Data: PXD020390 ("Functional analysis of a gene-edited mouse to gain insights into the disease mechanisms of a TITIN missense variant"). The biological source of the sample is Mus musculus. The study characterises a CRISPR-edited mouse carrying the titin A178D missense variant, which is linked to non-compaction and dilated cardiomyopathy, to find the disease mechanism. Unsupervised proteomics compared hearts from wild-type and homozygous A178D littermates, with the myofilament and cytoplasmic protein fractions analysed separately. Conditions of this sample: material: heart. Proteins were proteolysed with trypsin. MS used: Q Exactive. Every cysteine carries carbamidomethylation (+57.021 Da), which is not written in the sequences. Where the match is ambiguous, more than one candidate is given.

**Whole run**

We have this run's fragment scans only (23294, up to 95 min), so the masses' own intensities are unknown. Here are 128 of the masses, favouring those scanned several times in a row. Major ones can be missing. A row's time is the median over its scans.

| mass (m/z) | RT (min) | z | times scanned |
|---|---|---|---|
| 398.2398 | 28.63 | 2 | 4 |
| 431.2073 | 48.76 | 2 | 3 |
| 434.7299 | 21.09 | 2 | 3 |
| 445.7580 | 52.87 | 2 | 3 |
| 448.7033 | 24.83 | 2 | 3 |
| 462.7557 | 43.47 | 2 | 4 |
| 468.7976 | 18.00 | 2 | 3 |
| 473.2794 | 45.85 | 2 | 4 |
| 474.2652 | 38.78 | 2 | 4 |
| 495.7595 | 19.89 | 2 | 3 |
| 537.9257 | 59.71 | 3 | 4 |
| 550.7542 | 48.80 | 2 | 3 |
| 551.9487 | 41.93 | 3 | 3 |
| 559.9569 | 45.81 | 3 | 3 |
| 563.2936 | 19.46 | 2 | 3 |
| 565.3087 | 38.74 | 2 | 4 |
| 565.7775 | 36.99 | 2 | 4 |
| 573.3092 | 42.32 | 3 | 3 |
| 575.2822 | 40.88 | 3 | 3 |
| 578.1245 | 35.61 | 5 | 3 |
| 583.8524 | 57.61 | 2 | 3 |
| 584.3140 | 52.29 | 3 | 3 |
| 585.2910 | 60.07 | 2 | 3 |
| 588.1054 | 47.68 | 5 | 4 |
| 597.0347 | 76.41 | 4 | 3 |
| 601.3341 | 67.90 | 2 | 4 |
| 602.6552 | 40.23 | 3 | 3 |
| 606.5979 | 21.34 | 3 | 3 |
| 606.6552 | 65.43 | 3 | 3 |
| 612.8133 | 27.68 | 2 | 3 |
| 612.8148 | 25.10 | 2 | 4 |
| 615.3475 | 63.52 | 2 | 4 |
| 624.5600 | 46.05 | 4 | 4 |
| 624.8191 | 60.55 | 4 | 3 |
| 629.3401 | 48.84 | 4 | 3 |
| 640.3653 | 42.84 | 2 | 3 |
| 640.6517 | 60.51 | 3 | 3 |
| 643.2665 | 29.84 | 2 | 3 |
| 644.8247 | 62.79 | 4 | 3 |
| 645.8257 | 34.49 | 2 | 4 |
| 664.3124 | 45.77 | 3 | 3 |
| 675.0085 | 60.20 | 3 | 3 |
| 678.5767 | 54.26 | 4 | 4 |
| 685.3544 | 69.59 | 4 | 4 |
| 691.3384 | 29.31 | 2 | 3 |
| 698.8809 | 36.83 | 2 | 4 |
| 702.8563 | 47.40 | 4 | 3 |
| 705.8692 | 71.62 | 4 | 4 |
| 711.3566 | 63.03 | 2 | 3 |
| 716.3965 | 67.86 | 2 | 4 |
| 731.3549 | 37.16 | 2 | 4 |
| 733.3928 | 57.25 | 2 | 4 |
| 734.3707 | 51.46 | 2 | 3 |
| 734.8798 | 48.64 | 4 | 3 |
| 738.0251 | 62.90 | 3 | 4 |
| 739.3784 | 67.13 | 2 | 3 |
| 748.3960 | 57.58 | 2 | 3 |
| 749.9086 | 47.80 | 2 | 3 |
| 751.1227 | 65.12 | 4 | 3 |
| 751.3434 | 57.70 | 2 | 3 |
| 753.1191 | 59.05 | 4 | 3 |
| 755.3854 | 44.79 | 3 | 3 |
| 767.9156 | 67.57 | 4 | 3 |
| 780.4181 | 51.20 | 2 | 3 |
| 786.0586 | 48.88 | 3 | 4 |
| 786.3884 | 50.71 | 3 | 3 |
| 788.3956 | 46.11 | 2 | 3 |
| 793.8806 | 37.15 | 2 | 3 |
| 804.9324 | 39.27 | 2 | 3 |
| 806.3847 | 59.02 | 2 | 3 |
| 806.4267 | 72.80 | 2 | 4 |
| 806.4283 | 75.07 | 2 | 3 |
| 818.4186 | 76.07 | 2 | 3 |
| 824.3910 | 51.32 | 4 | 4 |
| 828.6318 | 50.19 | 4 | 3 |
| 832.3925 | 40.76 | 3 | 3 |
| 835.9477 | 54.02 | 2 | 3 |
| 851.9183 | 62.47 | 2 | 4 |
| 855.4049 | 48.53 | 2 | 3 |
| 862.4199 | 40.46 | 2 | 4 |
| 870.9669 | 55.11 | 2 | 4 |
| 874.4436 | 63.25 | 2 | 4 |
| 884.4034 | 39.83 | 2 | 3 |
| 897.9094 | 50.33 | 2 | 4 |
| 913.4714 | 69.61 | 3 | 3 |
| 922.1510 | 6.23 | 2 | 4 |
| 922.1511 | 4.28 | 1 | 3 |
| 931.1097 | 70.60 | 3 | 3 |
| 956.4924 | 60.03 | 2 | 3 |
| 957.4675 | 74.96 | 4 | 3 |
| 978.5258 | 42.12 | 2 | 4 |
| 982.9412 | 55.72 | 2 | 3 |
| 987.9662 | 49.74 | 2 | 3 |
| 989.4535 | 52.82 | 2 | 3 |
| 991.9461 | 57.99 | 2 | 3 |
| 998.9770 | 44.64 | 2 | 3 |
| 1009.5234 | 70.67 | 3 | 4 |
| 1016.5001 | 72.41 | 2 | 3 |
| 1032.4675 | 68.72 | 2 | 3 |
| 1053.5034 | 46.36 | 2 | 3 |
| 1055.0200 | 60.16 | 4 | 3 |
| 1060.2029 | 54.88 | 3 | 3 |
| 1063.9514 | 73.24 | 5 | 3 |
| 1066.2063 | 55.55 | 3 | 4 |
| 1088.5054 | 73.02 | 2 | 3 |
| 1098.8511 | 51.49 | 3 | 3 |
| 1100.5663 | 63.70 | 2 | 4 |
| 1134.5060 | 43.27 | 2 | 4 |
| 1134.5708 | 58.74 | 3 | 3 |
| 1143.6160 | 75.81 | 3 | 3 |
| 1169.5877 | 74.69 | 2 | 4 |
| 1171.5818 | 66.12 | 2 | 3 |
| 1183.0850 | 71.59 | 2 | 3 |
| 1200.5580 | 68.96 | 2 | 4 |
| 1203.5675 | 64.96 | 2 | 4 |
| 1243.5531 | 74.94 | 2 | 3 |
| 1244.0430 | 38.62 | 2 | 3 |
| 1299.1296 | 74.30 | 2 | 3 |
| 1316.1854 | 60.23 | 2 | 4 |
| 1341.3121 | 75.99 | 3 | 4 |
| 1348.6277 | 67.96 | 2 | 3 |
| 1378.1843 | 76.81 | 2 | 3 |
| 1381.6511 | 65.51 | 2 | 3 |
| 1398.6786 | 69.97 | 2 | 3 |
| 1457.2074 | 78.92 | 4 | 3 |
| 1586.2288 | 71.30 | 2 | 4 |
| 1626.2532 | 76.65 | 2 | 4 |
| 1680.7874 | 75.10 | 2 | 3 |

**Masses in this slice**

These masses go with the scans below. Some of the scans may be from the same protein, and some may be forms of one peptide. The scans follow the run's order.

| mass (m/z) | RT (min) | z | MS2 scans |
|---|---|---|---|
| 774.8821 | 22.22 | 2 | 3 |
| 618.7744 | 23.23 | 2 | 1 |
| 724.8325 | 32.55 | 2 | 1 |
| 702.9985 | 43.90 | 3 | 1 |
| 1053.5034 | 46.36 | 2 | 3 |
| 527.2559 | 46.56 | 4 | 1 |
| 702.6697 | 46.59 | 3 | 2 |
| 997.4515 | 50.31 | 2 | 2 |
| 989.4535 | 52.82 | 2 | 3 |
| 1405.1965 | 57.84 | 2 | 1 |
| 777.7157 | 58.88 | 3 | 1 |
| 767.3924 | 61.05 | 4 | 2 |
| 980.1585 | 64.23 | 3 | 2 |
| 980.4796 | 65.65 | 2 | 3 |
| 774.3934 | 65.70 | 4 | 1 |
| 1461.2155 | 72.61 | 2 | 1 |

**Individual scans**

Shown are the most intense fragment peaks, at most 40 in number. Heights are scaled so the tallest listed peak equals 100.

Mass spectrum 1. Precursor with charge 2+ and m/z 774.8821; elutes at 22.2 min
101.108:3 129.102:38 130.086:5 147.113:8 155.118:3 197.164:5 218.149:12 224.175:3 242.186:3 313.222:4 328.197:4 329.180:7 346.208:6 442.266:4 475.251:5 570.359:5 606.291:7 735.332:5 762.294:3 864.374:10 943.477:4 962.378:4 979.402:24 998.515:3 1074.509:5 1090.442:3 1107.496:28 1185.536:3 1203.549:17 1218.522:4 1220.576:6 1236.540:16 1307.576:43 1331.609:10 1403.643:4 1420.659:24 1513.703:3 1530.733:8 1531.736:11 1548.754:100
Peak identities: 147.113 y1; 218.149 y2; 346.208 y3; 475.251 y4; 606.291 y5; 735.332 y6; 864.374 y7; 979.402 y8; 1107.496 y9; 1236.540 y10; 1307.576 y11; 1420.659 y12; 242.186 b2; 313.222 b3; 442.266 b4; 570.359 b5; 943.477 b8; 1074.509 b9; 1203.549 b10; 1331.609 b11; 129.102 y1-H2O; 130.086 y1-NH3; 328.197 y3-H2O; 329.180 y3-NH3; 962.378 y8-NH3; 1218.522 y10-H2O; 1403.643 y12-NH3; 224.175 b2-H2O; 1185.536 b10-H2O; 101.108 a1; 1548.754 p
Putative IDs:
1) KLAEKDEEMEQAK | 99%

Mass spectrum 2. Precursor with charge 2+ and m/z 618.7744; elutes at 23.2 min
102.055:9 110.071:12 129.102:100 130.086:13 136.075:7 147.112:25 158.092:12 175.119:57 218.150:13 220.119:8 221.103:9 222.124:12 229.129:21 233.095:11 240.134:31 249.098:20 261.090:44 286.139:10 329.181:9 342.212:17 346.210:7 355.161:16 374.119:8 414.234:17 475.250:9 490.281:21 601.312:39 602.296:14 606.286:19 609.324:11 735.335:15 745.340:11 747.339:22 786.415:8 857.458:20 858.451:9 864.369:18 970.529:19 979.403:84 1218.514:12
Relative to scan 1, this peptide measures about 312.22 Da lighter. Recurring here: scan 1's y1, y2, y3, y4, y5, y6, y7 and y8.
Peak identities: 147.112 y1; 218.150 y2; 346.210 y3; 475.250 y4; 606.286 y5; 735.335 y6; 864.369 y7; 979.403 y8; 129.102 y1-H2O; 130.086 y1-NH3; 329.181 y3-NH3; 240.134 b2-H2O; 355.161 b3-H2O; 102.055 a1; 374.119 internal DEE
Putative IDs:
1) EKDEEMEQAK | 99%

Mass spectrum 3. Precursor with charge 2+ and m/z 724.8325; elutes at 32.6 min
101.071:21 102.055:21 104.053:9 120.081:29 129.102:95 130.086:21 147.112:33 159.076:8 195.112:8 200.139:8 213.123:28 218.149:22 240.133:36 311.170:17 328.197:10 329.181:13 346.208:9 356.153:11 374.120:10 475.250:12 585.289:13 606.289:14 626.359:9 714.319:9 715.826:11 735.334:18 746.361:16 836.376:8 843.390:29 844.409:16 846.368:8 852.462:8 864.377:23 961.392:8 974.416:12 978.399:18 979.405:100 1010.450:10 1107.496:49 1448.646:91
Against scan 1, the neutral mass is about 100.10 Da lighter. Recurring here: that scan's y2, y3, y4, y5, y6, y7, y8 and y9. Moved by the same mass: scan 1's b3 to 213.123 (b2 here), b9 to 974.416 (b8 here).
Peak identities: 147.112 y1; 218.149 y2; 346.208 y3; 475.250 y4; 606.289 y5; 735.334 y6; 864.377 y7; 979.405 y8; 1107.496 y9; 213.123 b2; 585.289 b5; 974.416 b8; 129.102 y1-H2O; 130.086 y1-NH3; 200.139 y2-H2O; 328.197 y3-H2O; 329.181 y3-NH3; 846.368 y7-H2O; 961.392 y8-H2O; 195.112 b2-H2O; 715.826 p-H2O^2; 1448.646 p; 374.120 internal DEE; 101.071 immonium Q; 102.055 immonium E; 104.053 immonium M
Putative IDs:
1) (+27.99)-LAEKDEEMEQAK | 90%

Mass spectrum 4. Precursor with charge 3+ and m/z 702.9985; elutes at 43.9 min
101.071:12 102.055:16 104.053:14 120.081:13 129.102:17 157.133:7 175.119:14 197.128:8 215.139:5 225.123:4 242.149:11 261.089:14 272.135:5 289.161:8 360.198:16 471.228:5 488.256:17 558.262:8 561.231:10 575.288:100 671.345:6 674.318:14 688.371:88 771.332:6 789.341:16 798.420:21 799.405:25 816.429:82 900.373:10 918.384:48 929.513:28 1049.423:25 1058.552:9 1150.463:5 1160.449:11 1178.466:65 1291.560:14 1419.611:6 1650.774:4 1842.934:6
Peak identities: 175.119 y1; 289.161 y2; 360.198 y3; 488.256 y4; 575.288 y5; 688.371 y6; 816.429 y7; 929.513 y8; 1058.552 y9; 561.231 b5; 674.318 b6; 789.341 b7; 918.384 b8; 1049.423 b9; 1178.466 b10; 1291.560 b11; 1419.611 b12; 272.135 y2-NH3; 471.228 y4-NH3; 558.262 y5-NH3; 671.345 y6-NH3; 798.420 y7-H2O; 799.405 y7-NH3; 771.332 b7-H2O; 900.373 b8-H2O; 1160.449 b10-H2O; 242.149 internal IQ; 261.089 internal ME; 101.071 immonium Q; 102.055 immonium E; 104.053 immonium M
Putative IDs:
1) KMEGDLN(+0.98)EMEIQLSQANR | 99%

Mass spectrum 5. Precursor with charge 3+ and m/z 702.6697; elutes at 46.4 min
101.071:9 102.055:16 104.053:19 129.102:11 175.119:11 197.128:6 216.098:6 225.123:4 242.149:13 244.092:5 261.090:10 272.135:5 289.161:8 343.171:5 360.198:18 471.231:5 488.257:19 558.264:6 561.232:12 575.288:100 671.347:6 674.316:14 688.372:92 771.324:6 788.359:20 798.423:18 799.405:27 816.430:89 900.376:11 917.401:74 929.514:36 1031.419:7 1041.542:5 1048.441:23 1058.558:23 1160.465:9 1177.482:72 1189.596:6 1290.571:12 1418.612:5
Against scan 4, the neutral mass is about 0.99 Da lighter. The peaks in common include that scan's y2, y3, y4, y5, y6, y7, y8 and y9. Shifted by that mass: scan 4's b7 to 788.359, b8 to 917.401, b9 to 1048.441, b10 to 1177.482, b11 to 1290.571.
Peak identities: 175.119 y1; 289.161 y2; 360.198 y3; 488.257 y4; 575.288 y5; 688.372 y6; 816.430 y7; 929.514 y8; 1058.558 y9; 1189.596 y10; 561.232 b5; 674.316 b6; 788.359 b7; 917.401 b8; 1048.441 b9; 1177.482 b10; 1290.571 b11; 272.135 y2-NH3; 343.171 y3-NH3; 471.231 y4-NH3; 558.264 y5-NH3; 671.347 y6-NH3; 798.423 y7-H2O; 799.405 y7-NH3; 900.376 b8-NH3; 1031.419 b9-NH3; 1160.465 b10-NH3; 216.098 internal SQ; 242.149 internal IQ; 244.092 internal NE; 261.090 internal ME; 101.071 immonium Q; 102.055 immonium E; 104.053 immonium M
Putative IDs:
1) KMEGDLNEMEIQLSQANR | 99%

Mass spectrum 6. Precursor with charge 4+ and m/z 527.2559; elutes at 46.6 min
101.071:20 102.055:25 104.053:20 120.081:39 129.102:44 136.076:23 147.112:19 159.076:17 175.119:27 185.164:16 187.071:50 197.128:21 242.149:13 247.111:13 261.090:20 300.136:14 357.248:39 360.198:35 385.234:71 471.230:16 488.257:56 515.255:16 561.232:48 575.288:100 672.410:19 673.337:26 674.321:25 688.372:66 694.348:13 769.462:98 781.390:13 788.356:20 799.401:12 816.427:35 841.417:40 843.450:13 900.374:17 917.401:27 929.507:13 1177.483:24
Same neutral mass as scan 5, at another charge and at about the same time. Shared peaks include scan 5's b10, y1, y3, y4, y5, y6, y7 and y8.
Peak identities: 175.119 y1; 360.198 y3; 488.257 y4; 575.288 y5; 688.372 y6; 816.427 y7; 929.507 y8; 561.232 b5; 674.321 b6; 788.356 b7; 917.401 b8; 1177.483 b10; 471.230 y4-NH3; 799.401 y7-NH3; 900.374 b8-NH3; 159.076 internal EG-CO; 187.071 internal EG; 242.149 internal IQ; 261.090 internal ME; 101.071 immonium Q; 102.055 immonium E; 104.053 immonium M
Putative IDs:
1) KMEGDLNEMEIQLSQANR | 99%

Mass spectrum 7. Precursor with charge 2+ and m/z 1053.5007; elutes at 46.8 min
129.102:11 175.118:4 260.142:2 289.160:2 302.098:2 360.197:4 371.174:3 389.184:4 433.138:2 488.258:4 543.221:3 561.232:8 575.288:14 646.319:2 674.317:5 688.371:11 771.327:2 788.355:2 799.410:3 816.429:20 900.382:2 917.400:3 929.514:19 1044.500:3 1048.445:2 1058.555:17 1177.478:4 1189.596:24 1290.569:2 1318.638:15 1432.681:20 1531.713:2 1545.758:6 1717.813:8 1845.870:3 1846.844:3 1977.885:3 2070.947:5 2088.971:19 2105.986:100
Same neutral mass as scan 5, at another charge and at about the same time. Recurring here: that scan's y3, y4, y5, y6, y7, y8, y9 and y10.
Peak identities: 175.118 y1; 289.160 y2; 360.197 y3; 488.258 y4; 575.288 y5; 688.371 y6; 816.429 y7; 929.514 y8; 1058.555 y9; 1189.596 y10; 1318.638 y11; 1432.681 y12; 1545.758 y13; 1717.813 y15; 1846.844 y16; 1977.885 y17; 260.142 b2; 389.184 b3; 561.232 b5; 674.317 b6; 788.355 b7; 917.400 b8; 1048.445 b9; 1177.478 b10; 1290.569 b11; 1531.713 b13; 799.410 y7-NH3; 371.174 b3-H2O; 543.221 b5-H2O; 771.327 b7-NH3; 646.319 a6; 1044.500 p-H2O^2; 2105.986 p; 302.098 internal EGD; 433.138 internal MEGD
Putative IDs:
1) KMEGDLNEMEIQLSQANR | 99%

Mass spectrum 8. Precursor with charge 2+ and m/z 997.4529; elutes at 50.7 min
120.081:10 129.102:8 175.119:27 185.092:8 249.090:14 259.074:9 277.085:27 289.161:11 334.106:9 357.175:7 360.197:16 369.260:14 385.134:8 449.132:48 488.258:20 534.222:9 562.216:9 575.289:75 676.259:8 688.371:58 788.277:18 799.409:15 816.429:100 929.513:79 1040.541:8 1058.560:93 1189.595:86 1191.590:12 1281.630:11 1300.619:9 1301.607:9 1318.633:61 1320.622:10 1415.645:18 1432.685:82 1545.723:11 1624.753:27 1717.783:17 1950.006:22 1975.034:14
Against scan 7, the neutral mass is about 112.10 Da lighter. Shared peaks include scan 7's y5, y6, y7, y8, y9, y10, y11 and y12. Moved by the same mass: scan 7's b3 to 277.085 (b2 here), b5 to 449.132 (b4 here), b6 to 562.216 (b5 here), b7 to 676.259 (b6 here).
Peak identities: 175.119 y1; 289.161 y2; 360.197 y3; 488.258 y4; 575.289 y5; 688.371 y6; 816.429 y7; 929.513 y8; 1058.560 y9; 1189.595 y10; 1318.633 y11; 1432.685 y12; 277.085 b2; 334.106 b3; 449.132 b4; 562.216 b5; 676.259 b6; 799.409 y7-NH3; 1040.541 y9-H2O; 1300.619 y11-H2O; 1301.607 y11-NH3; 1415.645 y12-NH3; 259.074 b2-H2O; 385.134 b4-CH4SO; 788.277 b7-NH3; 249.090 a2; 534.222 a5; 357.175 internal LNE
Putative IDs:
1) M(+15.99)EGDLNEMEIQLSQANR | 99%

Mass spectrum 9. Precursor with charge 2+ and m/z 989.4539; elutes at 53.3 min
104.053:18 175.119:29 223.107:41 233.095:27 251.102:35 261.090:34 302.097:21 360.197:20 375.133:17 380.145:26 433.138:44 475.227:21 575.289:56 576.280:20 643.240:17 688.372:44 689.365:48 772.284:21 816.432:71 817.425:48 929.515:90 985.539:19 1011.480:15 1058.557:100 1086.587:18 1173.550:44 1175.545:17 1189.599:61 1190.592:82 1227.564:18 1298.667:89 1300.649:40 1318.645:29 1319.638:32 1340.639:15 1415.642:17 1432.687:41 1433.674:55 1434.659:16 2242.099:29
Relative to scan 8, this peptide measures about 16.00 Da lighter. Recurring here: scan 8's y5, y6, y7, y8, y9, y10, y11 and y12. Shifted by that mass: that scan's b2 to 261.090, b4 to 433.138.
Peak identities: 175.119 y1; 360.197 y3; 575.289 y5; 688.372 y6; 816.432 y7; 929.515 y8; 1058.557 y9; 1189.599 y10; 1318.645 y11; 1432.687 y12; 261.090 b2; 433.138 b4; 643.240 b6-NH3; 772.284 b7-NH3; 233.095 a2; 302.097 internal EGD; 375.133 internal NEM; 104.053 immonium M; 1190.592 y10 iso1; 1319.638 y11 iso1
Putative IDs:
1) MEGDLNEMEIQLSQANR | 99%

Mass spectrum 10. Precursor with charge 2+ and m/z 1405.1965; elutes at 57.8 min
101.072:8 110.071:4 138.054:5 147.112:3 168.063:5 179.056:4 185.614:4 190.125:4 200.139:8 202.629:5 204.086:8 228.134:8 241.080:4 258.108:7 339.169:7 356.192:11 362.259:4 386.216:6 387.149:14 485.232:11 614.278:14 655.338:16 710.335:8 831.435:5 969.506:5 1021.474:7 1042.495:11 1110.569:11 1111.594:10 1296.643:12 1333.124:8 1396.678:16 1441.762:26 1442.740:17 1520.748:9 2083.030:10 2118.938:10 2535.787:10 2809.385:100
Peak identities: 147.112 y1; 655.338 y5; 1110.569 y10; 1296.643 y12; 2083.030 y19; 228.134 b2; 356.192 b3; 485.232 b4; 614.278 b5; 1042.495 b9; 1520.748 y14-NH3; 339.169 b3-NH3; 710.335 b6-NH3; 200.139 a2; 1396.678 p-NH3^2; 2809.385 p; 387.149 internal QEE; 101.072 immonium Q; 110.071 immonium H
Putative IDs:
1) NLQEEISDLTEQLGEGGKNVHELEK | 90%

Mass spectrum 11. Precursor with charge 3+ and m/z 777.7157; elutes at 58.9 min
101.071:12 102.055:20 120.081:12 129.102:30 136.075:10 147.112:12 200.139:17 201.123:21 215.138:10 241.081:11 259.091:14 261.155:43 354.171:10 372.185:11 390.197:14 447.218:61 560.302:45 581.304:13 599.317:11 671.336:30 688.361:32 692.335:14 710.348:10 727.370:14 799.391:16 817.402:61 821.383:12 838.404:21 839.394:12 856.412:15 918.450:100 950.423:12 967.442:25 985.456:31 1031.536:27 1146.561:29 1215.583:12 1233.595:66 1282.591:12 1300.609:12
Peak identities: 147.112 y1; 261.155 y3; 390.197 y4; 447.218 y5; 560.302 y6; 688.361 y7; 817.402 y8; 918.450 y9; 1031.536 y10; 1146.561 y11; 1233.595 y12; 372.185 b3; 599.317 b5; 727.370 b6; 856.412 b7; 985.456 b8; 1300.609 b11; 129.102 y1-H2O; 671.336 y7-NH3; 799.391 y8-H2O; 1215.583 y12-H2O; 581.304 b5-H2O; 710.348 b6-NH3; 838.404 b7-H2O; 839.394 b7-NH3; 967.442 b8-H2O; 1282.591 b11-H2O; 102.055 a1; 201.123 internal IS; 215.138 internal LT; 241.081 internal EE-H2O; 259.091 internal EE; 101.071 immonium Q
Putative IDs:
1) ENKNLQEEISDLTEQLGEGGK | 99%

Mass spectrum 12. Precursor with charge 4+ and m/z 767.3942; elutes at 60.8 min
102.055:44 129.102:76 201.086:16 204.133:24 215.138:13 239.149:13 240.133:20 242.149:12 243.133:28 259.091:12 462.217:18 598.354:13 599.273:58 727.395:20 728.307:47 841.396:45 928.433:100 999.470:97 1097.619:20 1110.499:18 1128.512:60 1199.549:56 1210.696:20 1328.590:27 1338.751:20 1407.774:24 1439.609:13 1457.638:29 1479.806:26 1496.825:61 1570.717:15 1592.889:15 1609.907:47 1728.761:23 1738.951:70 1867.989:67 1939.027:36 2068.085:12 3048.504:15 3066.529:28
Peak identities: 204.133 y2; 462.217 y4; 599.273 y5; 841.396 y7; 928.433 y8; 999.470 y9; 1128.512 y10; 1199.549 y11; 1328.590 y12; 1457.638 y13; 1570.717 y14; 598.354 b5; 727.395 b6; 1097.619 b9; 1210.696 b10; 1338.751 b11; 1496.825 b13; 1609.907 b14; 1738.951 b15; 1867.989 b16; 1939.027 b17; 2068.085 b18; 129.102 y1-H2O; 1110.499 y10-H2O; 239.149 b2-H2O; 240.133 b2-NH3; 1407.774 b12-H2O; 1479.806 b13-NH3; 1592.889 b14-NH3; 3066.529 p; 201.086 internal EA; 215.138 internal LE-CO; 242.149 internal QL; 243.133 internal LE; 259.091 internal EE; 102.055 immonium E
Putative IDs:
1) KQLEVEKLELQSALEEAEASLEHEEGK | 99%

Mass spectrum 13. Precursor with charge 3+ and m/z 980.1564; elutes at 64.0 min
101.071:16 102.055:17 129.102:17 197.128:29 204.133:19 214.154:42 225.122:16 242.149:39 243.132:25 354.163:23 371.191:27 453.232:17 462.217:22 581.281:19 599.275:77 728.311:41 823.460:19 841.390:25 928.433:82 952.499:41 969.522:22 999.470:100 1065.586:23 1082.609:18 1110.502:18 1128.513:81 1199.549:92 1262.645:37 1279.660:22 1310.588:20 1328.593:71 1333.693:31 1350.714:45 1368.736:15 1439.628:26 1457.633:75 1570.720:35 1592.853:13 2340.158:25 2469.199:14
Compared with scan 12, the neutral mass is about 128.10 Da lighter. The peaks in common include scan 12's y5, y8, y9, y10, y11, y12, y13 and y14. Moved by the same mass: that scan's b9 to 969.522 (b8 here), b10 to 1082.609 (b9 here), b13 to 1368.736 (b12 here).
Peak identities: 204.133 y2; 462.217 y4; 599.275 y5; 928.433 y8; 999.470 y9; 1128.513 y10; 1199.549 y11; 1328.593 y12; 1457.633 y13; 1570.720 y14; 2469.199 y22; 242.149 b2; 371.191 b3; 969.522 b8; 1082.609 b9; 1368.736 b12; 2340.158 b21; 129.102 y1-H2O; 1110.502 y10-H2O; 1310.588 y12-H2O; 1439.628 y13-H2O; 225.122 b2-NH3; 354.163 b3-NH3; 453.232 b4-NH3; 823.460 b7-NH3; 952.499 b8-NH3; 1065.586 b9-NH3; 1350.714 b12-H2O; 1592.853 b14-H2O; 101.071 a1; 214.154 a2; 243.132 internal LE; 102.055 immonium E
Putative IDs:
1) QLEVEKLELQSALEEAEASLEHEEGK | 99%

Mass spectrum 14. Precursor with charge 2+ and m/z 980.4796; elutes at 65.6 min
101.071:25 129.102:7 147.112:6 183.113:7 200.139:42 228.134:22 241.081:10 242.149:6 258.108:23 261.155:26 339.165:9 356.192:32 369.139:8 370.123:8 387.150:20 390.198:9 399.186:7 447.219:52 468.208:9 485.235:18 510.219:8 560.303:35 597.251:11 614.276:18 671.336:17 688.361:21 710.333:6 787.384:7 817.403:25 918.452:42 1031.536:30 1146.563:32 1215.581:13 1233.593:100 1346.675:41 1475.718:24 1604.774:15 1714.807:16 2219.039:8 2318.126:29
Relative to scan 11, this peptide measures about 371.18 Da lighter. The peaks in common include that scan's y5, y6, y7, y8, y9, y10, y11 and y12. Shifted by that mass: scan 11's b5 to 228.134 (b2 here), b6 to 356.192 (b3 here), b7 to 485.235 (b4 here), b8 to 614.276 (b5 here).
Peak identities: 147.112 y1; 261.155 y3; 390.198 y4; 447.219 y5; 560.303 y6; 688.361 y7; 817.403 y8; 918.452 y9; 1031.536 y10; 1146.563 y11; 1233.593 y12; 1346.675 y13; 1475.718 y14; 1604.774 y15; 228.134 b2; 356.192 b3; 485.235 b4; 614.276 b5; 129.102 y1-H2O; 671.336 y7-NH3; 1215.581 y12-H2O; 1714.807 y16-H2O; 339.165 b3-NH3; 468.208 b4-NH3; 597.251 b5-NH3; 710.333 b6-NH3; 200.139 a2; 242.149 internal LQ; 258.108 internal QE; 369.139 internal QEE-H2O; 387.150 internal QEE; 101.071 immonium Q
Putative IDs:
1) NLQEEISDLTEQLGEGGK | 99%

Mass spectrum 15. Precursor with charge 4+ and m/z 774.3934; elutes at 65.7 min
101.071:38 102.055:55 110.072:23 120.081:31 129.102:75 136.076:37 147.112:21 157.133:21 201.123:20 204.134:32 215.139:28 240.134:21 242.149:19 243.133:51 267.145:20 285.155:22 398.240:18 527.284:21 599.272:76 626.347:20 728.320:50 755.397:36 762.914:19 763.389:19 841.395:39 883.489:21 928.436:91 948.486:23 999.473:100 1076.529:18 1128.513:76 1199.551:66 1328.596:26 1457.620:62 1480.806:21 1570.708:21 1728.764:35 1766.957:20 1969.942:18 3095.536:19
Compared with scan 12, the neutral mass is about 28.00 Da heavier. Recurring here: scan 12's y7, y8, y9, y10, y11, y12, y13 and y14. Moved by the same mass: scan 12's b5 to 626.347, b6 to 755.397, b15 to 1766.957.
Peak identities: 147.112 y1; 204.134 y2; 599.272 y5; 728.320 y6; 841.395 y7; 928.436 y8; 999.473 y9; 1128.513 y10; 1199.551 y11; 1328.596 y12; 1457.620 y13; 1570.708 y14; 1728.764 y16; 1969.942 y18; 285.155 b2; 398.240 b3; 527.284 b4; 626.347 b5; 755.397 b6; 883.489 b7; 762.914 b13^2; 1766.957 b15; 948.486 b16^2; 267.145 b2-H2O; 129.102 a1; 201.123 internal SL; 215.139 internal LE-CO; 242.149 internal QL; 243.133 internal LE; 101.071 immonium Q; 102.055 immonium E; 110.072 immonium H
Putative IDs:
1) (+27.99)-KQLEVEKLELQSALEEAEASLEHEEGK | 90%

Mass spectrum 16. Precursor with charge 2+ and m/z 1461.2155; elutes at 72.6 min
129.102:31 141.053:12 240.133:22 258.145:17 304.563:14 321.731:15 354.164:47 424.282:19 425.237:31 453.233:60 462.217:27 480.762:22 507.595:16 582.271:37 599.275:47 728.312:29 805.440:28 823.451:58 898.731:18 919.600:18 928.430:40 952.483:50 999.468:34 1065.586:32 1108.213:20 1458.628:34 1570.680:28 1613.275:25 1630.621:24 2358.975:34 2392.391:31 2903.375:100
Against scan 13, this peptide measures about 17.03 Da lighter. The peaks in common include that scan's y4, y5, y8 and y9. Shifted by that mass: that scan's b3 to 354.164, b8 to 952.483, b9 to 1065.586.
Peak identities: 462.217 y4; 599.275 y5; 728.312 y6; 928.430 y8; 999.468 y9; 354.164 b3; 453.233 b4; 582.271 b5; 823.451 b7; 952.483 b8; 1065.586 b9; 129.102 y1-H2O; 805.440 b7-H2O; 425.237 a4; 240.133 internal EK-H2O; 258.145 internal EK
Putative IDs:
1) (-17.03)-QLEVEKLELQSALEEAEASLEHEEGK | 90%

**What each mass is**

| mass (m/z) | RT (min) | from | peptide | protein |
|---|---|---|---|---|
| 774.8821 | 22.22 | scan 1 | KLAEKDEEMEQAK | Myh6 (or a close relative) |
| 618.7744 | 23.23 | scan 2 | EKDEEMEQAK | Myh6 (or a close relative) |
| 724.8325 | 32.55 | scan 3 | (+27.99)-LAEKDEEMEQAK | Myh6 (or a close relative) |
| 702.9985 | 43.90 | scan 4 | KMEGDLN(+0.98)EMEIQLSQANR | Myh6 |
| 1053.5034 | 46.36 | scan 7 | KMEGDLNEMEIQLSQANR | Myh6 |
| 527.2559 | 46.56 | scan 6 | KMEGDLNEMEIQLSQANR | Myh6 |
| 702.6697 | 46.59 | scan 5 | KMEGDLNEMEIQLSQANR | Myh6 |
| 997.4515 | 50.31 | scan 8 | M(+15.99)EGDLNEMEIQLSQANR | Myh6 |
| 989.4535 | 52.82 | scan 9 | MEGDLNEMEIQLSQANR | Myh6 |
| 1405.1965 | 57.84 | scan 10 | NLQEEISDLTEQLGEGGKNVHELEK | Myh6 |
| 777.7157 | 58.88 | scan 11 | ENKNLQEEISDLTEQLGEGGK | Myh6 |
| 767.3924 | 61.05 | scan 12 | KQLEVEKLELQSALEEAEASLEHEEGK | Myh6 |
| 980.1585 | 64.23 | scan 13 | QLEVEKLELQSALEEAEASLEHEEGK | Myh6 |
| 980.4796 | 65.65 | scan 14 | NLQEEISDLTEQLGEGGK | Myh6 |
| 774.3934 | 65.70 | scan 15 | (+27.99)-KQLEVEKLELQSALEEAEASLEHEEGK | Myh6 |
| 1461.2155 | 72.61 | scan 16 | (-17.03)-QLEVEKLELQSALEEAEASLEHEEGK | Myh6 |

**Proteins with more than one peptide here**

- Scans 1, 2, 3, 4, 5, 6, 7, 8, 9, 10, 11, 12, 13, 14, 15 and 16: 10 peptides of Myosin-6 (Myh6, Q02566). These scans cover residues 1503-1530, 1533-1559, 1577-1589 and 1619-1636 of its 1938 residues. 3 of the peptides could also come from a close relative.